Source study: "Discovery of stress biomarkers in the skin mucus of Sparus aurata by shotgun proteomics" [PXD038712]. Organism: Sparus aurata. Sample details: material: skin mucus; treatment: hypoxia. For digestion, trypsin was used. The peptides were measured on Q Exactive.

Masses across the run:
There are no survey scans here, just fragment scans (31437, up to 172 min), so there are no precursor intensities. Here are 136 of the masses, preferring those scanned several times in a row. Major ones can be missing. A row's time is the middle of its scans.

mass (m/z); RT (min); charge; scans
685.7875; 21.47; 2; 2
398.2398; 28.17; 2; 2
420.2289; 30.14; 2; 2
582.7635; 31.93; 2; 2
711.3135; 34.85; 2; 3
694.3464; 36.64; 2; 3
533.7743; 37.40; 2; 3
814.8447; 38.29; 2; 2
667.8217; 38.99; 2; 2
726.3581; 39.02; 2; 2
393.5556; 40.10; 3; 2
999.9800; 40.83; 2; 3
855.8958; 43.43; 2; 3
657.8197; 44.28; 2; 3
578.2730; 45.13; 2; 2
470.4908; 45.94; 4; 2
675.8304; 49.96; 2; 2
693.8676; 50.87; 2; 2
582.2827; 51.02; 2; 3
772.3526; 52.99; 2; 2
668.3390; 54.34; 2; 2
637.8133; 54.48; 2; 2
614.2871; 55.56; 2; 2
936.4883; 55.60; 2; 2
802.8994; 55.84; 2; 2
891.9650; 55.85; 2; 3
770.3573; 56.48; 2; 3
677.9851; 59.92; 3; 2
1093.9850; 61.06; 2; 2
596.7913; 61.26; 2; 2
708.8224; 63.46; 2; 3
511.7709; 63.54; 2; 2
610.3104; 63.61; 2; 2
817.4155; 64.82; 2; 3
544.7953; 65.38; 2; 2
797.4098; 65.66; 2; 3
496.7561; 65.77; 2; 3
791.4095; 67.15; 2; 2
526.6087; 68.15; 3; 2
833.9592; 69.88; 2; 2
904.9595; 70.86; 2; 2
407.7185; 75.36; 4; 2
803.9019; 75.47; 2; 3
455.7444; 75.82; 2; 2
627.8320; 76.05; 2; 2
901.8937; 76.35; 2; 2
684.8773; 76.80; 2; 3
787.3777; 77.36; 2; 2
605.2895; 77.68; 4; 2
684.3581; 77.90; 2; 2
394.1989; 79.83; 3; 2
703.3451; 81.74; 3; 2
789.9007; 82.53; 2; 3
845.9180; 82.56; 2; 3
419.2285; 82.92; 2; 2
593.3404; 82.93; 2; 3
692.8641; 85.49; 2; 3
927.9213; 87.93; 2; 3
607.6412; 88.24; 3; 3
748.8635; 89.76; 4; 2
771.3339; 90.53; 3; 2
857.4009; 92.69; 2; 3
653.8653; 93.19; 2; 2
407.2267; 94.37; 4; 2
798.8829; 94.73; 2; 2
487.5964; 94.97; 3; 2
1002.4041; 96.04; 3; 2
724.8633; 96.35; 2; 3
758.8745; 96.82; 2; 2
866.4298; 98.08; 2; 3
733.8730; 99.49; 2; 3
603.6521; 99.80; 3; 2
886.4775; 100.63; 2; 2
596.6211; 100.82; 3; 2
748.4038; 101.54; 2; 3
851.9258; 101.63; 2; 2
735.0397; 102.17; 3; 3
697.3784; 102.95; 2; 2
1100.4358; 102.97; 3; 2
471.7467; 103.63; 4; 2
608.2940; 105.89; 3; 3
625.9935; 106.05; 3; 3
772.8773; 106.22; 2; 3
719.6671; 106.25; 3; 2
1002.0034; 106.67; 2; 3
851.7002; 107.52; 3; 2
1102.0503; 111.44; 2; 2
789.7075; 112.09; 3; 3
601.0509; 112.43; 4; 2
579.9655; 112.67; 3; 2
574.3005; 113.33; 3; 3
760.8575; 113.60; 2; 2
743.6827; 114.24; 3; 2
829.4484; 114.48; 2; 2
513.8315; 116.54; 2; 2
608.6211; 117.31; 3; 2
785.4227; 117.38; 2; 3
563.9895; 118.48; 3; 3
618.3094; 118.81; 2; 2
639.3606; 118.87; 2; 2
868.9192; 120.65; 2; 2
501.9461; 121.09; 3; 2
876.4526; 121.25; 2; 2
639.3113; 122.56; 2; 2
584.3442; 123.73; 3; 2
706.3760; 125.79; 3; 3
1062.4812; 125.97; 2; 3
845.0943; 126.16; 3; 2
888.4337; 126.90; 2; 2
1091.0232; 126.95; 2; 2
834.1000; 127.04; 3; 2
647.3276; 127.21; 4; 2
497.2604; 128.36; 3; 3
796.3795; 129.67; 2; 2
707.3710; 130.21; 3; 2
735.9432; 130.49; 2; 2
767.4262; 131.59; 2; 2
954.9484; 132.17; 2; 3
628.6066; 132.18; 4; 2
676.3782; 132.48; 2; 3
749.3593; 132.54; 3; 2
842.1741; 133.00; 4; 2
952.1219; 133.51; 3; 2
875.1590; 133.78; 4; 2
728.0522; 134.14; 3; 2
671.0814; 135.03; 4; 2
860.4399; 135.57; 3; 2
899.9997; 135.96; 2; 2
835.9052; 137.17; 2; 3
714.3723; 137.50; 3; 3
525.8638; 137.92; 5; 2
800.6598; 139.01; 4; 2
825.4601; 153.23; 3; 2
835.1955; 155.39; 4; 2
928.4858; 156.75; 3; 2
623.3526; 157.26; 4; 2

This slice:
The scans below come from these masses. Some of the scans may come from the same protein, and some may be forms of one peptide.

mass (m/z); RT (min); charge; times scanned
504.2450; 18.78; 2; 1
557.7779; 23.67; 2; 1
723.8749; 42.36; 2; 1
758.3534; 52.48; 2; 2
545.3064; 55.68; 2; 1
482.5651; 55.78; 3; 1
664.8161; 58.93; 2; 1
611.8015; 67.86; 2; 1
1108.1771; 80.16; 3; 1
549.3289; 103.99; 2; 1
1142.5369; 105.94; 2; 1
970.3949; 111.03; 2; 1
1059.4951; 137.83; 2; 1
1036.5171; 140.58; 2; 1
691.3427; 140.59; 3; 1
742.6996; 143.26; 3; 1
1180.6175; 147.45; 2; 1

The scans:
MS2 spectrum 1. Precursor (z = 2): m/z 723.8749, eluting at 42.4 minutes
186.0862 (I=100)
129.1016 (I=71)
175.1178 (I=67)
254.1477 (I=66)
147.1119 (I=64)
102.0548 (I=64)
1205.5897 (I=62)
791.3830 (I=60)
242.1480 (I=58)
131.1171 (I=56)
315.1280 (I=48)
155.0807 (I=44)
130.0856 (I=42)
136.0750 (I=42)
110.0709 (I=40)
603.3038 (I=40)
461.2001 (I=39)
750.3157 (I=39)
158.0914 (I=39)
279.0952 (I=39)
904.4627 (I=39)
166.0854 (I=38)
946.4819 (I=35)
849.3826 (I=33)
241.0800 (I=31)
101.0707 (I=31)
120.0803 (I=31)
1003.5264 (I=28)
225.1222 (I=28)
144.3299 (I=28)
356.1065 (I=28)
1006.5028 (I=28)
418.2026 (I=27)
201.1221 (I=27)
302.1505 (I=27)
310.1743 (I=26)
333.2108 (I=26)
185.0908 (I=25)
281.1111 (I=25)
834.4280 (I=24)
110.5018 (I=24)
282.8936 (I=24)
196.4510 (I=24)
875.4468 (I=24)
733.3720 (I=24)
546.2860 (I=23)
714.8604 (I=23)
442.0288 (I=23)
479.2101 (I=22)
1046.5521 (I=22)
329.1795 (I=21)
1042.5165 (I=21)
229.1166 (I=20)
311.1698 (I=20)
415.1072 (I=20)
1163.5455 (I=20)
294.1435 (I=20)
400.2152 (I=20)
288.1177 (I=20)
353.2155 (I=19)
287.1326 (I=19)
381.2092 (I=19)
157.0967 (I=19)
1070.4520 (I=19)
Sequence: LQSDVLSTGPTSNK
P(correct): 99%
Protein: DENN domain containing 5A (DENND5A, A0A671WDB1)
Matched peaks: 147.1119 y1, 546.2860 y5, 603.3038 y6, 791.3830 y8, 904.4627 y9, 1003.5264 y10, 1205.5897 y12, 242.1480 b2, 329.1795 b3, 129.1016 y1-H2O, 130.0856 y1-NH3, 225.1222 b2-NH3, 311.1698 b3-H2O, 714.8604 p-H2O++, 101.0707 Q immonium

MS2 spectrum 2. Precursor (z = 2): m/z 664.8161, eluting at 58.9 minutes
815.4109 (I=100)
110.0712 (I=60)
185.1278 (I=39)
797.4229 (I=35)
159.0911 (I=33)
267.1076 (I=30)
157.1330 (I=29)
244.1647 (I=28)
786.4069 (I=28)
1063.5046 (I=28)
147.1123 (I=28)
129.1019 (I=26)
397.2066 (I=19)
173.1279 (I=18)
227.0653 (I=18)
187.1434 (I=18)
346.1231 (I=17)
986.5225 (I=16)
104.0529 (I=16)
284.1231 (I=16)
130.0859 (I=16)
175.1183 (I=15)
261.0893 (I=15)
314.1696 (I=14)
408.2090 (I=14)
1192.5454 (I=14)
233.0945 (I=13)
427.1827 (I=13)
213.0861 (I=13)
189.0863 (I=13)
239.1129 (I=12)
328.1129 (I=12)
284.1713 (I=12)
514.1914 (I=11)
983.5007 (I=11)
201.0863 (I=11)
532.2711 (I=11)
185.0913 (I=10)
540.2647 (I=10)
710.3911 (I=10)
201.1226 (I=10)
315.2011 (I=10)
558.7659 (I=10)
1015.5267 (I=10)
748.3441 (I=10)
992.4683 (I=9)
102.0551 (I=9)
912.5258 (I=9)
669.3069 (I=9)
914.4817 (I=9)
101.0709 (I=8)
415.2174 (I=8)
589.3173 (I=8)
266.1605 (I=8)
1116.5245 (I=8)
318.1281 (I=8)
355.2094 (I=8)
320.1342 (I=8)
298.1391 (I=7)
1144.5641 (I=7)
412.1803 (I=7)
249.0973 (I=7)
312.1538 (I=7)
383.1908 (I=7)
Sequence: (ac)-SDTWSNIQAHK
P(correct): 99%
Protein: mRNA m(6)A methyltransferase (METTL3, A0A671UJ45)
Matched peaks: 147.1123 y1, 284.1713 y2, 355.2094 y3, 710.3911 y6, 797.4229 y7, 983.5007 y8, 346.1231 b3, 129.1019 y1-H2O, 130.0859 y1-NH3, 266.1605 y2-H2O, 227.0653 b2-H2O, 328.1129 b3-H2O, 514.1914 b4-H2O, 102.0551 a1, 318.1281 a3, 101.0709 Q immonium, 110.0712 H immonium, 159.0911 W immonium
Apparently also in the isolation window: LAETVPEAELEK, charge 2, m/z 664.85; its peaks: 185.1278 b2, 314.1696 b3, 415.2174 b4, 589.3173 y5, 815.4109 y7, 914.4817 y8, 1015.5267 y9, 1144.5641 y10

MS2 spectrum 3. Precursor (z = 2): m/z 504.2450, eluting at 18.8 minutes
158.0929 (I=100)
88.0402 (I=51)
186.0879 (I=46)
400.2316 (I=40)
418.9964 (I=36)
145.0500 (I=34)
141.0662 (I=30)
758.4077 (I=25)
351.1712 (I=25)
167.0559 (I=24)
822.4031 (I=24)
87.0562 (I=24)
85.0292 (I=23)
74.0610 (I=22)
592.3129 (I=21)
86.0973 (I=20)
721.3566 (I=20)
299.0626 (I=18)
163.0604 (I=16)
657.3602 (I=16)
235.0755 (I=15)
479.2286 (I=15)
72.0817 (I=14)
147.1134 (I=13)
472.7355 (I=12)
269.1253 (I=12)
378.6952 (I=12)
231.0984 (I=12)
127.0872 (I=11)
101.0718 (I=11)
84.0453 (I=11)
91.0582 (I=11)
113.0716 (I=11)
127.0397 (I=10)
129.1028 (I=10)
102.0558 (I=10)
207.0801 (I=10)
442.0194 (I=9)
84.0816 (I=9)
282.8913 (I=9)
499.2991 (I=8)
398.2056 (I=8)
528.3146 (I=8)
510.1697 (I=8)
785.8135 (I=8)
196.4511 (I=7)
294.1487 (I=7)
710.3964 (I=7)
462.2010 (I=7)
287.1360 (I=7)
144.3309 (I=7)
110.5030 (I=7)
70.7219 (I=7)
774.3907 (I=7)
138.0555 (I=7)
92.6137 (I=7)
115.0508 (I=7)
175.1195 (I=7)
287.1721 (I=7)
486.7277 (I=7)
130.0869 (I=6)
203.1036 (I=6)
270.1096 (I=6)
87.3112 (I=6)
Sequence: NATEIQGM(ox)K
P(correct): 99%
Protein: Xaa-Pro aminopeptidase 1 (XPNPEP1, A0A671WIK1)
Matched peaks: 147.1134 y1, 294.1487 y2, 351.1712 y3, 479.2286 y4, 592.3129 y5, 721.3566 y6, 822.4031 y7, 186.0879 b2, 287.1360 b3, 129.1028 y1-H2O, 130.0869 y1-NH3, 287.1721 y3-CH4SO, 462.2010 y4-NH3, 528.3146 y5-CH4SO, 657.3602 y6-CH4SO, 758.4077 y7-CH4SO, 269.1253 b3-H2O, 270.1096 b3-NH3, 87.0562 a1, 158.0929 a2, 74.0610 T immonium, 84.0453 E-H2O immonium, 84.0816 K-NH3 immonium, 86.0973 L/I immonium, 101.0718 Q immonium, 102.0558 E immonium

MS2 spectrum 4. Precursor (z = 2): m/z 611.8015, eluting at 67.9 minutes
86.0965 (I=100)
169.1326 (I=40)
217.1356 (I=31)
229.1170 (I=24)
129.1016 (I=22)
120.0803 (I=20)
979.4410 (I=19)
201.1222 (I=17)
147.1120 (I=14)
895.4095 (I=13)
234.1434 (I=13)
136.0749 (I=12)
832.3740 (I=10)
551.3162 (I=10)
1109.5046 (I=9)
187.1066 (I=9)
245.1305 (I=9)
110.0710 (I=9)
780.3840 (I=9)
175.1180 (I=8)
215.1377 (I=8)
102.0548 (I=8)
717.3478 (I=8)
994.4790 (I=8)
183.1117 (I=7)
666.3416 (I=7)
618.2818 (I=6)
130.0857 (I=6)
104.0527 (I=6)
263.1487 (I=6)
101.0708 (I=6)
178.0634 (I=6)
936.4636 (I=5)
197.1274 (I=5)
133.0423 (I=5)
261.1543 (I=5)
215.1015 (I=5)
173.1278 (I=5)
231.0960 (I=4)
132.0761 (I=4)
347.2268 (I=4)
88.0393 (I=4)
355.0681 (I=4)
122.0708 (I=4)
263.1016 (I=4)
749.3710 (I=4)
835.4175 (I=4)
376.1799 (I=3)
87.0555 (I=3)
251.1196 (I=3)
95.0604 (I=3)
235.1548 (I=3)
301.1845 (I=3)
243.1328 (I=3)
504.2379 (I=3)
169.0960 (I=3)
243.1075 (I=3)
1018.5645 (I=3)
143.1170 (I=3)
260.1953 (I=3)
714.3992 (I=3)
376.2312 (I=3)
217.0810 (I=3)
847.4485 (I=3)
Sequence: IDVDNN(deam)GFISK
P(correct): 98%
Protein: Lymphocyte cytosolic protein 1 (L-plastin) (LCP1, A0A671TQQ4)
Matched peaks: 147.1120 y1, 234.1434 y2, 347.2268 y3, 551.3162 y5, 666.3416 y6, 780.3840 y7, 895.4095 y8, 994.4790 y9, 1109.5046 y10, 229.1170 b2, 129.1016 y1-H2O, 130.0857 y1-NH3, 201.1222 a2, 187.1066 internal DV-CO, 215.1015 internal DV, 86.0965 L/I immonium, 87.0555 N immonium, 88.0393 D immonium, 120.0803 F immonium

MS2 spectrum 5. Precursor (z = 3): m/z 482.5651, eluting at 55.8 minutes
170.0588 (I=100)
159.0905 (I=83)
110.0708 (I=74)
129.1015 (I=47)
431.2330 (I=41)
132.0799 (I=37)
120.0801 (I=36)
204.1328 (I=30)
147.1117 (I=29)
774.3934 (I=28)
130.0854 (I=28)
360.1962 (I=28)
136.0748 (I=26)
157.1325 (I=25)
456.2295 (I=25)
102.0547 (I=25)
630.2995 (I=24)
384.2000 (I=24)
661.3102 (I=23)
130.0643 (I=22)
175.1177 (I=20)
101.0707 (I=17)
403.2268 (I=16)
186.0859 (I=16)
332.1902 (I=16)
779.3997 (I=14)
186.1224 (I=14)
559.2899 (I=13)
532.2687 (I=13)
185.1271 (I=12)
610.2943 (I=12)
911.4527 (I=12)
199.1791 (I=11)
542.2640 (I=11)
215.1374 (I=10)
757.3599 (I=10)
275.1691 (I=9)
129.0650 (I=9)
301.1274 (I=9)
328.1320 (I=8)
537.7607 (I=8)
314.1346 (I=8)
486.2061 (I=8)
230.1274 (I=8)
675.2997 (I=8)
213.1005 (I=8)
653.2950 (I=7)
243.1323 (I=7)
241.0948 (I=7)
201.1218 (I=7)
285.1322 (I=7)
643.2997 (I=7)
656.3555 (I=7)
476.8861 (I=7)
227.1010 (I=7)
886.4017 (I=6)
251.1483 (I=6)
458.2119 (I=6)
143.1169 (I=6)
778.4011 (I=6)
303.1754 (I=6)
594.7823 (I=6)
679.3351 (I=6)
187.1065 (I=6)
Sequence: WANYHLEEAGAGK
P(correct): 99%
Protein: Lymphocyte cytosolic protein 1 (L-plastin) (LCP1, A0A671TQQ4)
Matched peaks: 147.1117 y1, 204.1328 y2, 275.1691 y3, 332.1902 y4, 403.2268 y5, 532.2687 y6, 661.3102 y7, 774.3934 y8, 911.4527 y9, 456.2295 y9++, 537.7607 y10++, 594.7823 y11++, 630.2995 y12++, 129.1015 y1-H2O, 130.0854 y1-NH3, 186.1224 y2-H2O, 187.1065 y2-NH3, 643.2997 y7-H2O, 757.3599 y8-NH3, 328.1320 b5-NH3++, 230.1274 a2, 476.8861 p-NH3+++, 101.0707 internal AG-CO, 129.0650 internal AG, 186.0859 internal AN, 215.1374 internal LE-CO, 243.1323 internal LE, 251.1483 internal HL, 301.1274 internal YH, 486.2061 internal ANYH, 102.0547 E immonium, 110.0708 H immonium, 136.0748 Y immonium, 159.0905 W immonium

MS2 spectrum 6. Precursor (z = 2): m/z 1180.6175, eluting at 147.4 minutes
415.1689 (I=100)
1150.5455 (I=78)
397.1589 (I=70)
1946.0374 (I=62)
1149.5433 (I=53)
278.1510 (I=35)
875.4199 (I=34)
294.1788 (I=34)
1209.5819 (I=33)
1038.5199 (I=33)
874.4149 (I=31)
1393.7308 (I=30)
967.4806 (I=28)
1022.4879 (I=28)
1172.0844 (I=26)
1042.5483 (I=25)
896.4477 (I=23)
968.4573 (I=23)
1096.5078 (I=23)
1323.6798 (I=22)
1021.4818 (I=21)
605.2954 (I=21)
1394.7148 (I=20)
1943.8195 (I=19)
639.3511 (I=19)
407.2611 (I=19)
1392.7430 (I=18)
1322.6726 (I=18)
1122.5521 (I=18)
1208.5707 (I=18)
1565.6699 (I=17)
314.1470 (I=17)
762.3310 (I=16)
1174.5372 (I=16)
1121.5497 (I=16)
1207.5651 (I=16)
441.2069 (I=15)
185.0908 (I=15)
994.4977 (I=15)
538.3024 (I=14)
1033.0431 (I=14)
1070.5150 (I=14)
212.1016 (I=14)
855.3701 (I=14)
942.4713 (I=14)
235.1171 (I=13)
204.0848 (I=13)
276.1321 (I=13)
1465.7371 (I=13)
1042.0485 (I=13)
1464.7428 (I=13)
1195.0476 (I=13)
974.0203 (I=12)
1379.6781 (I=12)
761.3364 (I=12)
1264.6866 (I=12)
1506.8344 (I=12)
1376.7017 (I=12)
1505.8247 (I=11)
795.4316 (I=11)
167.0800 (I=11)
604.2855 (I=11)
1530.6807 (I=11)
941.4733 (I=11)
Sequence: NYHPNTQIQILAAGAETMLFK
P(correct): 90%
Protein: Scinderin like a (scinla, A0A671V115)
Matched peaks: 294.1788 y2, 407.2611 y3, 538.3024 y4, 639.3511 y5, 896.4477 y8, 967.4806 y9, 1038.5199 y10, 1264.6866 y12, 1392.7430 y13, 1505.8247 y14, 1946.0374 y18, 1042.0485 y19++, 415.1689 b3, 855.3701 b7, 968.4573 b8, 1096.5078 b9, 1209.5819 b10, 605.2954 b10++, 1322.6726 b11, 1464.7428 b13, 1021.4818 y10-NH3, 1033.0431 y19-H2O++, 397.1589 b3-H2O, 1376.7017 b12-NH3, 1172.0844 p-NH3++, 212.1016 internal PN, 235.1171 internal HP, 441.2069 internal PNTQ, 1042.5483 y19++ 13C, 1323.6798 b11 13C, 1465.7371 b13 13C, 1506.8344 y14 13C

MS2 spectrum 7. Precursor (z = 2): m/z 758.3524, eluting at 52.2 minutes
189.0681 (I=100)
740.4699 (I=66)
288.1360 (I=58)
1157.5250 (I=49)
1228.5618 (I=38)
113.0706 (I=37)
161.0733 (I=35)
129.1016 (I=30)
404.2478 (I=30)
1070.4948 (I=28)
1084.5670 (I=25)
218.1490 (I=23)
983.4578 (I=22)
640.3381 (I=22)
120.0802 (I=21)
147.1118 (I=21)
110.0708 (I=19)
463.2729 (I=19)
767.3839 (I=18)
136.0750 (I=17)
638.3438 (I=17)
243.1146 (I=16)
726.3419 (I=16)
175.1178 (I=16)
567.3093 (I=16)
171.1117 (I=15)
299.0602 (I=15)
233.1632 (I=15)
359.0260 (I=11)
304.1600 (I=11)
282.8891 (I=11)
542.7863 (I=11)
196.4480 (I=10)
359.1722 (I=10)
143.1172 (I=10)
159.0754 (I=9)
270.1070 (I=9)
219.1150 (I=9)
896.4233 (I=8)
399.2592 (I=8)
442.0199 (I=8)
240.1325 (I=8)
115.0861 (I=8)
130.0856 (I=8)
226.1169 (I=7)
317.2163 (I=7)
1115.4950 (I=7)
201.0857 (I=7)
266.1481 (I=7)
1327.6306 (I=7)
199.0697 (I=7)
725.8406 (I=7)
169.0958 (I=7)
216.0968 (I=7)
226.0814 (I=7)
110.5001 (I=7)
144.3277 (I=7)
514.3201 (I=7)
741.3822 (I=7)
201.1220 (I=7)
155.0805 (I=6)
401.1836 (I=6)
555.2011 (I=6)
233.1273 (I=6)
Sequence: GMVASSSEEAYSVAK
P(correct): 99%
Protein: Succinate--CoA ligase [ADP-forming] subunit beta, mitochondrial (SUCLA2, A0A671TS27)
Matched peaks: 147.1118 y1, 218.1490 y2, 317.2163 y3, 404.2478 y4, 567.3093 y5, 638.3438 y6, 767.3839 y7, 896.4233 y8, 983.4578 y9, 1070.4948 y10, 1157.5250 y11, 1228.5618 y12, 1327.6306 y13, 189.0681 b2, 288.1360 b3, 359.1722 b4, 129.1016 y1-H2O, 130.0856 y1-NH3, 201.1220 y2-NH3, 161.0733 a2, 143.1172 internal VA-CO, 159.0754 internal AS, 171.1117 internal VA, 201.0857 internal EA, 136.0750 Y immonium

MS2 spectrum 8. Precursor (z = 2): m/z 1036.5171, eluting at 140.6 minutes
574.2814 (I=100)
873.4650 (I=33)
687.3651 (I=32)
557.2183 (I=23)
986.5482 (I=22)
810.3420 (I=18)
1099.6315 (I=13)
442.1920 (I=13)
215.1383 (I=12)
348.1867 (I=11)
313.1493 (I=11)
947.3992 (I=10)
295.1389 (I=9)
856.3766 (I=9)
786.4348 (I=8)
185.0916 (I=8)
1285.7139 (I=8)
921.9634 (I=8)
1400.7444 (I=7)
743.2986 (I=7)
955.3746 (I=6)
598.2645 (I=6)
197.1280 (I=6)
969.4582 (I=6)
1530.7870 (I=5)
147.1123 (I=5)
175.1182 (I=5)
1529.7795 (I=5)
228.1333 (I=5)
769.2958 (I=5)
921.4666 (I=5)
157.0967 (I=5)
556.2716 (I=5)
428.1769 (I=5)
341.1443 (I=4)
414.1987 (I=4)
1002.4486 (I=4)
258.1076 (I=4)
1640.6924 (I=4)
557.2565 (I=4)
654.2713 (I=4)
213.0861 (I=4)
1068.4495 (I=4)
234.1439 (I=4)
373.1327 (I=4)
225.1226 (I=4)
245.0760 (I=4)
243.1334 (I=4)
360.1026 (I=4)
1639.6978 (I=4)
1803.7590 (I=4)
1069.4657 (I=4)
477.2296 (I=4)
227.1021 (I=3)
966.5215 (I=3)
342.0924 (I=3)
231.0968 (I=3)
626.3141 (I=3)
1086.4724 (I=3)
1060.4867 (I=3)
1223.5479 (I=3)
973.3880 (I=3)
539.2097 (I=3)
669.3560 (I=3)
Sequence: ETPSQEDWLISVLPENSK
P(correct): 99%
Protein: Xaa-Pro aminopeptidase 1 (XPNPEP1, A0A671WIK1)
Matched peaks: 147.1123 y1, 234.1439 y2, 348.1867 y3, 477.2296 y4, 574.2814 y5, 687.3651 y6, 786.4348 y7, 873.4650 y8, 986.5482 y9, 1099.6315 y10, 1285.7139 y11, 1400.7444 y12, 1529.7795 y13, 921.4666 y16++, 231.0968 b2, 973.3880 b8, 1086.4724 b9, 556.2716 y5-H2O, 557.2565 y5-NH3, 669.3560 y6-H2O, 213.0861 b2-H2O, 654.2713 b6-H2O, 769.2958 b7-H2O, 955.3746 b8-H2O, 157.0967 internal PS-CO, 185.0916 internal PS, 227.1021 internal PE, 245.0760 internal ED, 258.1076 internal QE, 295.1389 internal PSQ-H2O, 313.1493 internal PSQ, 341.1443 internal PEN, 373.1327 internal QED, 414.1987 internal TPSQ, 428.1769 internal PENS, 442.1920 internal PSQE, 557.2183 internal PSQED, 743.2986 internal PSQEDW, 921.9634 y16++ 13C, 1530.7870 y13 13C

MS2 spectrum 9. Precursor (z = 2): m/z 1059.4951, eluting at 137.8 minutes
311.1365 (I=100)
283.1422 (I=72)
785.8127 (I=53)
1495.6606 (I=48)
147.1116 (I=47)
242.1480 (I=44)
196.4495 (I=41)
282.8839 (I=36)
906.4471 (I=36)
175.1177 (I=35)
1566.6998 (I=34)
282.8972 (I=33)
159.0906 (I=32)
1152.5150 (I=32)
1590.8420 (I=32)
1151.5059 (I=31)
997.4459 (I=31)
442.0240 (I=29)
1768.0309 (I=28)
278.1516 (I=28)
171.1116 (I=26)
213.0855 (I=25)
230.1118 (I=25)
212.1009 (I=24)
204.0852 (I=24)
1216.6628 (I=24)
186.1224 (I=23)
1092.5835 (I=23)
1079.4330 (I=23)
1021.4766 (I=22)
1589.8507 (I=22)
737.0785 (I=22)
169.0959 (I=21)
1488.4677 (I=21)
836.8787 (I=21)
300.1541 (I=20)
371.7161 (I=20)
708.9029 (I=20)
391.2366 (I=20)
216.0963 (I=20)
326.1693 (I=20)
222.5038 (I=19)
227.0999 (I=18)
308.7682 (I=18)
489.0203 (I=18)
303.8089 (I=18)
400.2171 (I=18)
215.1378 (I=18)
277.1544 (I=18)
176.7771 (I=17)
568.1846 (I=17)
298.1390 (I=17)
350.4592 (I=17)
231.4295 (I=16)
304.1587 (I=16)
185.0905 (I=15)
Sequence: YFLQASQQMDNNWTLMK
P(correct): 99%
Protein: Xaa-Pro aminopeptidase 1 (XPNPEP1, A0A671WIK1)
Matched peaks: 147.1116 y1, 278.1516 y2, 391.2366 y3, 906.4471 y7, 1021.4766 y8, 1152.5150 y9, 1495.6606 y12, 1566.6998 y13, 311.1365 b2, 283.1422 a2, 400.2171 internal LQAS, 159.0906 W immonium

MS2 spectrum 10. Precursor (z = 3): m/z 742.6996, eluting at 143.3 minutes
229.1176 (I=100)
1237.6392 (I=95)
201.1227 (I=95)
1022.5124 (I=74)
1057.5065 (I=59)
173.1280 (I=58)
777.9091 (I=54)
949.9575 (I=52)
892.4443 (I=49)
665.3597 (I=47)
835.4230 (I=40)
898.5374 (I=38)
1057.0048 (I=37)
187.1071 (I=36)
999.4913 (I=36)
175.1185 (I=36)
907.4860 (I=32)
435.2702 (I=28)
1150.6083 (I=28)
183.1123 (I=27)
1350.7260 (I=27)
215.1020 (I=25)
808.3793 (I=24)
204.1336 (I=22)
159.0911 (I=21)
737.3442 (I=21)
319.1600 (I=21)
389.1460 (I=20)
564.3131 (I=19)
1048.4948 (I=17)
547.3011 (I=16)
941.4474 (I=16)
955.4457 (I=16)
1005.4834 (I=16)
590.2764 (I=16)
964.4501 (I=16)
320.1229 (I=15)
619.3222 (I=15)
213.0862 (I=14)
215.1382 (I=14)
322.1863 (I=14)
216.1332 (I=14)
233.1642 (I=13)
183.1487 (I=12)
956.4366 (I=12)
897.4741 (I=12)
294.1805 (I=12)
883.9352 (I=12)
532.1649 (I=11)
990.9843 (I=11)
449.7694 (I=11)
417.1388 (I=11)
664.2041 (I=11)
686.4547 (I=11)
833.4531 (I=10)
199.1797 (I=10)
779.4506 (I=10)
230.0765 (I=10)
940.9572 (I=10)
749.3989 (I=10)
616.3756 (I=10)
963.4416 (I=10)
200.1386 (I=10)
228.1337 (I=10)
Against scan 4, the neutral mass is about 1003.49 Da heavier. Shared peaks include scan 4's b2. Moved by the same mass: that scan's y1 to 1150.6083 (y9 here), y2 to 1237.6392 (y10 here), y3 to 1350.7260 (y11 here).
Sequence: IDVDNN(deam)GFISKDELTELFR
P(correct): 98%
Protein: Lymphocyte cytosolic protein 1 (L-plastin) (LCP1, A0A671TQQ4)
Matched peaks: 175.1185 y1, 322.1863 y2, 435.2702 y3, 564.3131 y4, 665.3597 y5, 907.4860 y7, 1022.5124 y8, 1150.6083 y9, 1237.6392 y10, 619.3222 y10++, 1350.7260 y11, 749.3989 y12++, 777.9091 y13++, 835.4230 y14++, 892.4443 y15++, 949.9575 y16++, 999.4913 y17++, 1057.0048 y18++, 229.1176 b2, 1005.4834 y8-NH3, 883.9352 y15-NH3++, 940.9572 y16-H2O++, 941.4474 y16-NH3++, 990.9843 y17-NH3++, 1048.4948 y18-NH3++, 201.1227 a2, 187.1071 internal DV-CO, 215.1020 internal DV, 215.1382 internal LT, 216.1332 internal SK, 230.0765 internal DN, 320.1229 internal N(deam)GF, 1057.5065 y18++ 13C

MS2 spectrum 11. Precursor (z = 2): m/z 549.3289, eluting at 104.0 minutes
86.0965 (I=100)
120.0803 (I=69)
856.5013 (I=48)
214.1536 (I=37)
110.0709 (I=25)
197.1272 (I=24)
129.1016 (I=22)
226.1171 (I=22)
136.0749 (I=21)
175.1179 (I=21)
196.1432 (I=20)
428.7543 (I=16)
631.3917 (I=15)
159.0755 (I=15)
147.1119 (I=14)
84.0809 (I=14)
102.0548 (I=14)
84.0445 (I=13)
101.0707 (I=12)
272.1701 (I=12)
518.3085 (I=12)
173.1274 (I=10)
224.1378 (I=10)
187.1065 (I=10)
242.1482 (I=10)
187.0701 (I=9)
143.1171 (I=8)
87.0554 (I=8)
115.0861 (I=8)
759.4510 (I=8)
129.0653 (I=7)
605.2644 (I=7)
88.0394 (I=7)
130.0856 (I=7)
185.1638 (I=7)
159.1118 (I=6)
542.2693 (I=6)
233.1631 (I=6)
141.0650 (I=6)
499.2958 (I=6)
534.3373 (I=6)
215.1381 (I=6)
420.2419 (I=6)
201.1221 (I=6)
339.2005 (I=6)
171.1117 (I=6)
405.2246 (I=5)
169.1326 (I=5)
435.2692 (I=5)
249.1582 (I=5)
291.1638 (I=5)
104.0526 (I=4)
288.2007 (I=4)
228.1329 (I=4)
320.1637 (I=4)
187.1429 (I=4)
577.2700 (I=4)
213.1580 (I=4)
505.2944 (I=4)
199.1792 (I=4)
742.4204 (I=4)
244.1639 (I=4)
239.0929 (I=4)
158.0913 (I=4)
Sequence: QLPQILVMR
P(correct): 99%
Protein: SKI2 subunit of superkiller complex (SKIC2, A0A671WY58)
Matched peaks: 175.1179 y1, 405.2246 y3, 518.3085 y4, 631.3917 y5, 759.4510 y6, 856.5013 y7, 428.7543 y7++, 242.1482 b2, 339.2005 b3, 158.0913 y1-NH3, 742.4204 y6-NH3, 420.2419 y7-NH3++, 224.1378 b2-H2O, 101.0707 a1, 214.1536 a2, 84.0445 Q-NH3 immonium, 86.0965 L/I immonium, 104.0526 M immonium

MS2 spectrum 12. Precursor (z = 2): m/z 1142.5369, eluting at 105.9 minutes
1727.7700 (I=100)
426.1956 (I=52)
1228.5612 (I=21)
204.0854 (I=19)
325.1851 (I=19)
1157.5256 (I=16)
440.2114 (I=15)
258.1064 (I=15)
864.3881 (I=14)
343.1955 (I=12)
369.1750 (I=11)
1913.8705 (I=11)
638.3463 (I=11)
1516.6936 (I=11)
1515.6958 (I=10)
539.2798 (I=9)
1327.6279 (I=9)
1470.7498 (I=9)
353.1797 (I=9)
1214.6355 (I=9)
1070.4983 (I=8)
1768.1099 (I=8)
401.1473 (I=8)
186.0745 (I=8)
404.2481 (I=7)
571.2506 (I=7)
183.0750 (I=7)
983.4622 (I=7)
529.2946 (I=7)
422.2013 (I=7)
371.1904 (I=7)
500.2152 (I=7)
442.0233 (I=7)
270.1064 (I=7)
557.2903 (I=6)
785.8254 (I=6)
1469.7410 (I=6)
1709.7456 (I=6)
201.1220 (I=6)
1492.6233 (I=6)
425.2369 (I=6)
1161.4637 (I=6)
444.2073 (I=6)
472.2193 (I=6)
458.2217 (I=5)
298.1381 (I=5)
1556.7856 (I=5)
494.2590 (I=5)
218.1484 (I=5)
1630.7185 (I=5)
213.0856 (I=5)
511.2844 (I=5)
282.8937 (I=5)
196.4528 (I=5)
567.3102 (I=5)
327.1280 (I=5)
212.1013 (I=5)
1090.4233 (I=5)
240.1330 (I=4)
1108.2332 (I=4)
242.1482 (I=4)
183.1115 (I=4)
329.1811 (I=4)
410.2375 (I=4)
Compared with scan 7, this peptide measures about 768.37 Da heavier. Recurring here: scan 7's y4, y5, y6, y9, y10, y11, y12 and y13.
Sequence: EAGISVPDGMVASSSEEAYSVAK
P(correct): 99%
Protein: Succinate--CoA ligase [ADP-forming] subunit beta, mitochondrial (SUCLA2, A0A671TS27)
Matched peaks: 218.1484 y2, 404.2481 y4, 567.3102 y5, 638.3463 y6, 983.4622 y9, 1070.4983 y10, 1157.5256 y11, 1228.5612 y12, 1327.6279 y13, 1515.6958 y15, 1630.7185 y16, 1727.7700 y17, 864.3881 y17++, 1913.8705 y19, 258.1064 b3, 371.1904 b4, 458.2217 b5, 557.2903 b6, 201.1220 y2-NH3, 1709.7456 y17-H2O, 183.0750 b2-H2O, 353.1797 b4-H2O, 440.2114 b5-H2O, 539.2798 b6-H2O, 343.1955 a4, 529.2946 a6, 213.0856 internal PD, 242.1482 internal AGI, 270.1064 internal PDG, 329.1811 internal AGIS, 369.1750 internal VPDG, 401.1473 internal PDGM, 500.2152 internal PDGMV, 571.2506 internal PDGMVA, 1516.6936 y15 13C

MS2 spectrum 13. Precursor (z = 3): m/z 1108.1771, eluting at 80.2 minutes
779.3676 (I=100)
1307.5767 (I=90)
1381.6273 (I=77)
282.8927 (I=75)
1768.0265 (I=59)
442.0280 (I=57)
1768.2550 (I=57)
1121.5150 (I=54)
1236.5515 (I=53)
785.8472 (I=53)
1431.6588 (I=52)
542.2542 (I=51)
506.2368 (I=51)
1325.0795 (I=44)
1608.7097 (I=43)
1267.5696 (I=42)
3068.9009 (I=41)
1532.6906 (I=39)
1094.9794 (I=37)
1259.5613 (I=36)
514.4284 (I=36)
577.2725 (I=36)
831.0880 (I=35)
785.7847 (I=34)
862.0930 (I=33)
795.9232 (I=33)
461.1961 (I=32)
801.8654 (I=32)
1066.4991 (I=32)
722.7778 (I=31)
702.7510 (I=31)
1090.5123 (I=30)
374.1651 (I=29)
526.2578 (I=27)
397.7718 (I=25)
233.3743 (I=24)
Sequence: TSANSVLDSGATSAHSGAVDSVADDNITTAAC(cam)QK selected as M+1
P(correct): 90%
Protein: Family with sequence similarity 135 member A (FAM135A, A0A671WZA4)
Matched peaks: 506.2368 y4, 577.2725 y5, 779.3676 y7, 1121.5150 y10, 1236.5515 y11, 1307.5767 y12, 1608.7097 y15, 1267.5696 y26++, 1325.0795 y27++, 1381.6273 y28++, 374.1651 b4, 461.1961 b5, 542.2542 b6-H2O

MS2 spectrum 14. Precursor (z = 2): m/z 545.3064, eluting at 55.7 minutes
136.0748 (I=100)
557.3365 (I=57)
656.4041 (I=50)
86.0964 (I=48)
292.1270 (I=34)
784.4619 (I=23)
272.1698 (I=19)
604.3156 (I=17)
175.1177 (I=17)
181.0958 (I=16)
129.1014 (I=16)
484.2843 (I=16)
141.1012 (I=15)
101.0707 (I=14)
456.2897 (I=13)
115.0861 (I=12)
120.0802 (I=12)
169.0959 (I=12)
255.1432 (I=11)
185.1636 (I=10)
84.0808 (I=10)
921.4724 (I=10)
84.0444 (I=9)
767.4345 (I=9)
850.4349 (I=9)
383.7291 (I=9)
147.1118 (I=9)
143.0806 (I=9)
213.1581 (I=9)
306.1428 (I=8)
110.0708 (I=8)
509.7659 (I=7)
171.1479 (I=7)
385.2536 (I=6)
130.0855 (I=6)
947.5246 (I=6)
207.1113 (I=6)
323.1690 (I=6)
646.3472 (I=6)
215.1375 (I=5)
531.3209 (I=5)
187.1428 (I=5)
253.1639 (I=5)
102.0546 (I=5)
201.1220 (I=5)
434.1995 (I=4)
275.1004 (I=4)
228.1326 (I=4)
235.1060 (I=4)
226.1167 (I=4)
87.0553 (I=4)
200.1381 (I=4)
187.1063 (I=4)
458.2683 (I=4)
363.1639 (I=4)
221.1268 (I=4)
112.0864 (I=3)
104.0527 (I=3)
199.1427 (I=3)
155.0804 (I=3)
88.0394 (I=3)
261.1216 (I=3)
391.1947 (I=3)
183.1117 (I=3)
Sequence: AAYQVTALPR
P(correct): 99%
Protein: 2-iminobutanoate/2-iminopropanoate deaminase (RIDA, A0A671VBT4)
Matched peaks: 175.1177 y1, 272.1698 y2, 385.2536 y3, 456.2897 y4, 557.3365 y5, 656.4041 y6, 784.4619 y7, 947.5246 y8, 143.0806 b2, 306.1428 b3, 434.1995 b4, 255.1432 y2-NH3, 767.4345 y7-NH3, 383.7291 y7-H2O++, 115.0861 a2, 183.1117 internal VT-H2O, 200.1381 internal QV-CO, 201.1220 internal VT, 207.1113 internal AY-CO, 228.1326 internal QV, 235.1060 internal AY, 292.1270 internal YQ, 363.1639 internal AYQ, 391.1947 internal YQV, 84.0444 Q-NH3 immonium, 86.0964 L/I immonium, 101.0707 Q immonium, 112.0864 R-NH3 immonium, 136.0748 Y immonium

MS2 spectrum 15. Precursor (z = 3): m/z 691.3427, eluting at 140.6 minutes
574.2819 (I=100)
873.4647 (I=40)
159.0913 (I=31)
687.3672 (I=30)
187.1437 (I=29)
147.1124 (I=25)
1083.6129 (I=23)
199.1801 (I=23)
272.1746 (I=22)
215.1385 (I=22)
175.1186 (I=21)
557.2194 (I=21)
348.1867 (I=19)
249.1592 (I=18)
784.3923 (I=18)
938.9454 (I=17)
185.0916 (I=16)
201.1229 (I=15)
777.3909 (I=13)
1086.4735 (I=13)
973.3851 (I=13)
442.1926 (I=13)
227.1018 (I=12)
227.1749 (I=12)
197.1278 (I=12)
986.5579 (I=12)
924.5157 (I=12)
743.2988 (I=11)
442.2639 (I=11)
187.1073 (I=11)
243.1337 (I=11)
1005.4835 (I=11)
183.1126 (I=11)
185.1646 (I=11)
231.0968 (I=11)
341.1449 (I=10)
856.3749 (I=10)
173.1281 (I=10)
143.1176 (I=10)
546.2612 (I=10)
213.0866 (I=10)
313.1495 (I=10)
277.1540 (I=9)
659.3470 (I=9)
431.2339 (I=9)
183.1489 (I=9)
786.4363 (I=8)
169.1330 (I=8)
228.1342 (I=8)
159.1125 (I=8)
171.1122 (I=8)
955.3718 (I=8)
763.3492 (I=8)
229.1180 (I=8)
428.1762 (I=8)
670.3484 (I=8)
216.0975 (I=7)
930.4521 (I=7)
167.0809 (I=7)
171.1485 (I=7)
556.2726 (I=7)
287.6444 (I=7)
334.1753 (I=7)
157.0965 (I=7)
Same neutral mass as scan 8, in a different charge state and at about the same time. Shared peaks include that scan's b9, y1, y3, y5, y6, y7, y8 and y9.
Sequence: ETPSQEDWLISVLPENSK
P(correct): 99%
Protein: Xaa-Pro aminopeptidase 1 (XPNPEP1, A0A671WIK1)
Matched peaks: 147.1124 y1, 348.1867 y3, 574.2819 y5, 287.6444 y5++, 687.3672 y6, 786.4363 y7, 873.4647 y8, 986.5579 y9, 231.0968 b2, 973.3851 b8, 1086.4735 b9, 556.2726 y5-H2O, 213.0866 b2-H2O, 955.3718 b8-H2O, 313.1495 internal PSQ, 341.1449 internal PEN, 428.1762 internal PENS, 442.1926 internal PSQE, 557.2194 internal PSQED, 743.2988 internal PSQEDW, 159.0913 W immonium

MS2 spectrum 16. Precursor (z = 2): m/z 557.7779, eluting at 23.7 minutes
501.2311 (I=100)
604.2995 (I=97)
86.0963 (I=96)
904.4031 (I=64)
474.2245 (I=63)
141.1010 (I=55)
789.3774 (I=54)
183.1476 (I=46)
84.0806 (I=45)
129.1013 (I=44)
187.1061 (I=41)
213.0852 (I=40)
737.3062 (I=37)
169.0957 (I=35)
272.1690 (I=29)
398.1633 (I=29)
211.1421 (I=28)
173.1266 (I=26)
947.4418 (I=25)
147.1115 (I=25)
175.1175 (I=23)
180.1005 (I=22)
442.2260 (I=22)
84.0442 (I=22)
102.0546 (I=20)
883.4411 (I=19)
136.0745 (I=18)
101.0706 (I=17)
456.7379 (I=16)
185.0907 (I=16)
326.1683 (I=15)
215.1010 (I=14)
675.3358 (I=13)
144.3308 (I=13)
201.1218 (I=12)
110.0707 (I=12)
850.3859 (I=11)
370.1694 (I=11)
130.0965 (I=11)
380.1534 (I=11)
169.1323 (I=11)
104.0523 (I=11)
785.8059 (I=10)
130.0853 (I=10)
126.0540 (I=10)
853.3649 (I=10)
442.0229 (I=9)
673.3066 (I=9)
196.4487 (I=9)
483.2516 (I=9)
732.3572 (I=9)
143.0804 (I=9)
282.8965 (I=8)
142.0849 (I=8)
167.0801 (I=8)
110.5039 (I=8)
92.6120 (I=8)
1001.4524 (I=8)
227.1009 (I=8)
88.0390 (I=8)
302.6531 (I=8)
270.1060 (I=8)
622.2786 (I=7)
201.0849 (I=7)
Sequence: LPDGGAPSASSR
P(correct): 99%
Protein: Family with sequence similarity 135 member A (FAM135A, A0A671WZA4)
Matched peaks: 175.1175 y1, 604.2995 y6, 302.6531 y6++, 675.3358 y7, 732.3572 y8, 789.3774 y9, 904.4031 y10, 1001.4524 y11, 501.2311 y11++, 211.1421 b2, 326.1683 b3, 183.1476 a2, 270.1060 internal PDG, 398.1633 internal PDGGA, 86.0963 L/I immonium, 88.0390 D immonium

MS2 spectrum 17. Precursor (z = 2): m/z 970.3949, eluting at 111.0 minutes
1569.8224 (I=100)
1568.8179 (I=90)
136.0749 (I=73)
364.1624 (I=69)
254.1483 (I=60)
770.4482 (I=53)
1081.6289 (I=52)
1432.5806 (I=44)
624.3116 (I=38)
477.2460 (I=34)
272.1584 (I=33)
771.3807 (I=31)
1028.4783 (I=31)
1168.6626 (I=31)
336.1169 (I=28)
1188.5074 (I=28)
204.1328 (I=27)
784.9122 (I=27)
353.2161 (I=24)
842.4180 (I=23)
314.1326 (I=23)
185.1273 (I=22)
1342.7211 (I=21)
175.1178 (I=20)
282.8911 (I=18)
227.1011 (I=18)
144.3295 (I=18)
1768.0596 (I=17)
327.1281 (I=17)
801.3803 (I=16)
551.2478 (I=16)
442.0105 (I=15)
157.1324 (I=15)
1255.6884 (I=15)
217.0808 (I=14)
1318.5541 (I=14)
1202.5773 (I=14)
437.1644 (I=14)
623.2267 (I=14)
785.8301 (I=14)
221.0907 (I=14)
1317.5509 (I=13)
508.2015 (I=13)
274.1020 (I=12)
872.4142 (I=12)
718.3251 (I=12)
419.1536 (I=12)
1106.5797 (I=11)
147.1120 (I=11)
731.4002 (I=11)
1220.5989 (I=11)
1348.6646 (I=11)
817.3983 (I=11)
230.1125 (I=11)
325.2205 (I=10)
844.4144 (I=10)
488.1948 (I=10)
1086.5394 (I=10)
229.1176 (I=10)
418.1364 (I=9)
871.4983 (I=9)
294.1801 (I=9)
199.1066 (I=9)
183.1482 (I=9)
Sequence: YGDTADEC(cam)GEAFFLC(cam)GK
P(correct): 99%
Protein: Nuclear autoantigenic sperm protein (histone-binding) (nasp, A0A671Y6N3)
Matched peaks: 147.1120 y1, 204.1328 y2, 364.1624 y3, 477.2460 y4, 624.3116 y5, 771.3807 y6, 842.4180 y7, 1028.4783 y9, 1188.5074 y10, 1317.5509 y11, 1432.5806 y12, 221.0907 b2, 336.1169 b3, 437.1644 b4, 508.2015 b5, 623.2267 b6, 419.1536 b4-H2O, 274.1020 internal GDT, 418.1364 internal C(cam)GEA, 136.0749 Y immonium, 1318.5541 y11 13C
Apparently also in the isolation window: ALSVPESSSPLTPLQSGLR, charge 2, m/z 970.03; its peaks: 175.1178 y1, 185.1273 b2, 272.1584 b3, 770.4482 y7, 871.4983 y8, 1081.6289 y10, 1168.6626 y11, 1255.6884 y12, 1342.7211 y13, 1568.8179 y15

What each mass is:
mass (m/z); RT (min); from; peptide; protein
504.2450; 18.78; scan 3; NATEIQGM(ox)K; XPNPEP1
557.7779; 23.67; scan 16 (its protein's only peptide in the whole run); LPDGGAPSASSR; FAM135A (rests on one peptide)
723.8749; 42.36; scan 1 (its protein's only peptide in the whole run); LQSDVLSTGPTSNK; DENND5A (rests on one peptide)
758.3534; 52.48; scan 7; GMVASSSEEAYSVAK; SUCLA2
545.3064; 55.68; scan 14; AAYQVTALPR; RIDA
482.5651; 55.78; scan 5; WANYHLEEAGAGK; LCP1
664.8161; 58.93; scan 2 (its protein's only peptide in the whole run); (ac)-SDTWSNIQAHK; METTL3 (rests on one peptide)
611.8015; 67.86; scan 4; IDVDNN(deam)GFISK; LCP1
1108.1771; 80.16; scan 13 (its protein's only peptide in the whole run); TSANSVLDSGATSAHSGAVDSVADDNITTAAC(cam)QK selected as M+1; FAM135A (rests on one peptide)
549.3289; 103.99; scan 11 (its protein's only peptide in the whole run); QLPQILVMR; SKIC2 (rests on one peptide)
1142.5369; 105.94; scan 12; EAGISVPDGMVASSSEEAYSVAK; SUCLA2
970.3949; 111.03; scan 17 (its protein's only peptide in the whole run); YGDTADEC(cam)GEAFFLC(cam)GK; nasp (rests on one peptide)
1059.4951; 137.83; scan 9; YFLQASQQMDNNWTLMK; XPNPEP1
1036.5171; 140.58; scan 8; ETPSQEDWLISVLPENSK; XPNPEP1
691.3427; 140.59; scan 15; ETPSQEDWLISVLPENSK; XPNPEP1
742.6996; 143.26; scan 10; IDVDNN(deam)GFISKDELTELFR; LCP1
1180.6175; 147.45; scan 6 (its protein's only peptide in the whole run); NYHPNTQIQILAAGAETMLFK; scinla (rests on one peptide)

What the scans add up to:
- Scans 3, 8, 9 and 15: 3 peptides of Xaa-Pro aminopeptidase 1 (XPNPEP1, A0A671WIK1). These scans cover residues 175-191, 196-213 and 420-428 of its 717 residues.
- Scans 4, 5 and 10: 3 peptides of Lymphocyte cytosolic protein 1 (L-plastin) (LCP1, A0A671TQQ4). These scans cover residues 22-40 and 267-279 of its 508 residues.
- Scans 7 and 12: 2 peptides of Succinate--CoA ligase [ADP-forming] subunit beta, mitochondrial (SUCLA2, A0A671TS27). These scans cover residues 70-92 of its 467 residues.
- Scans 13 and 16: 2 peptides of Family with sequence similarity 135 member A (FAM135A, A0A671WZA4). These scans cover residues 577-610 and 740-751 of its 1407 residues.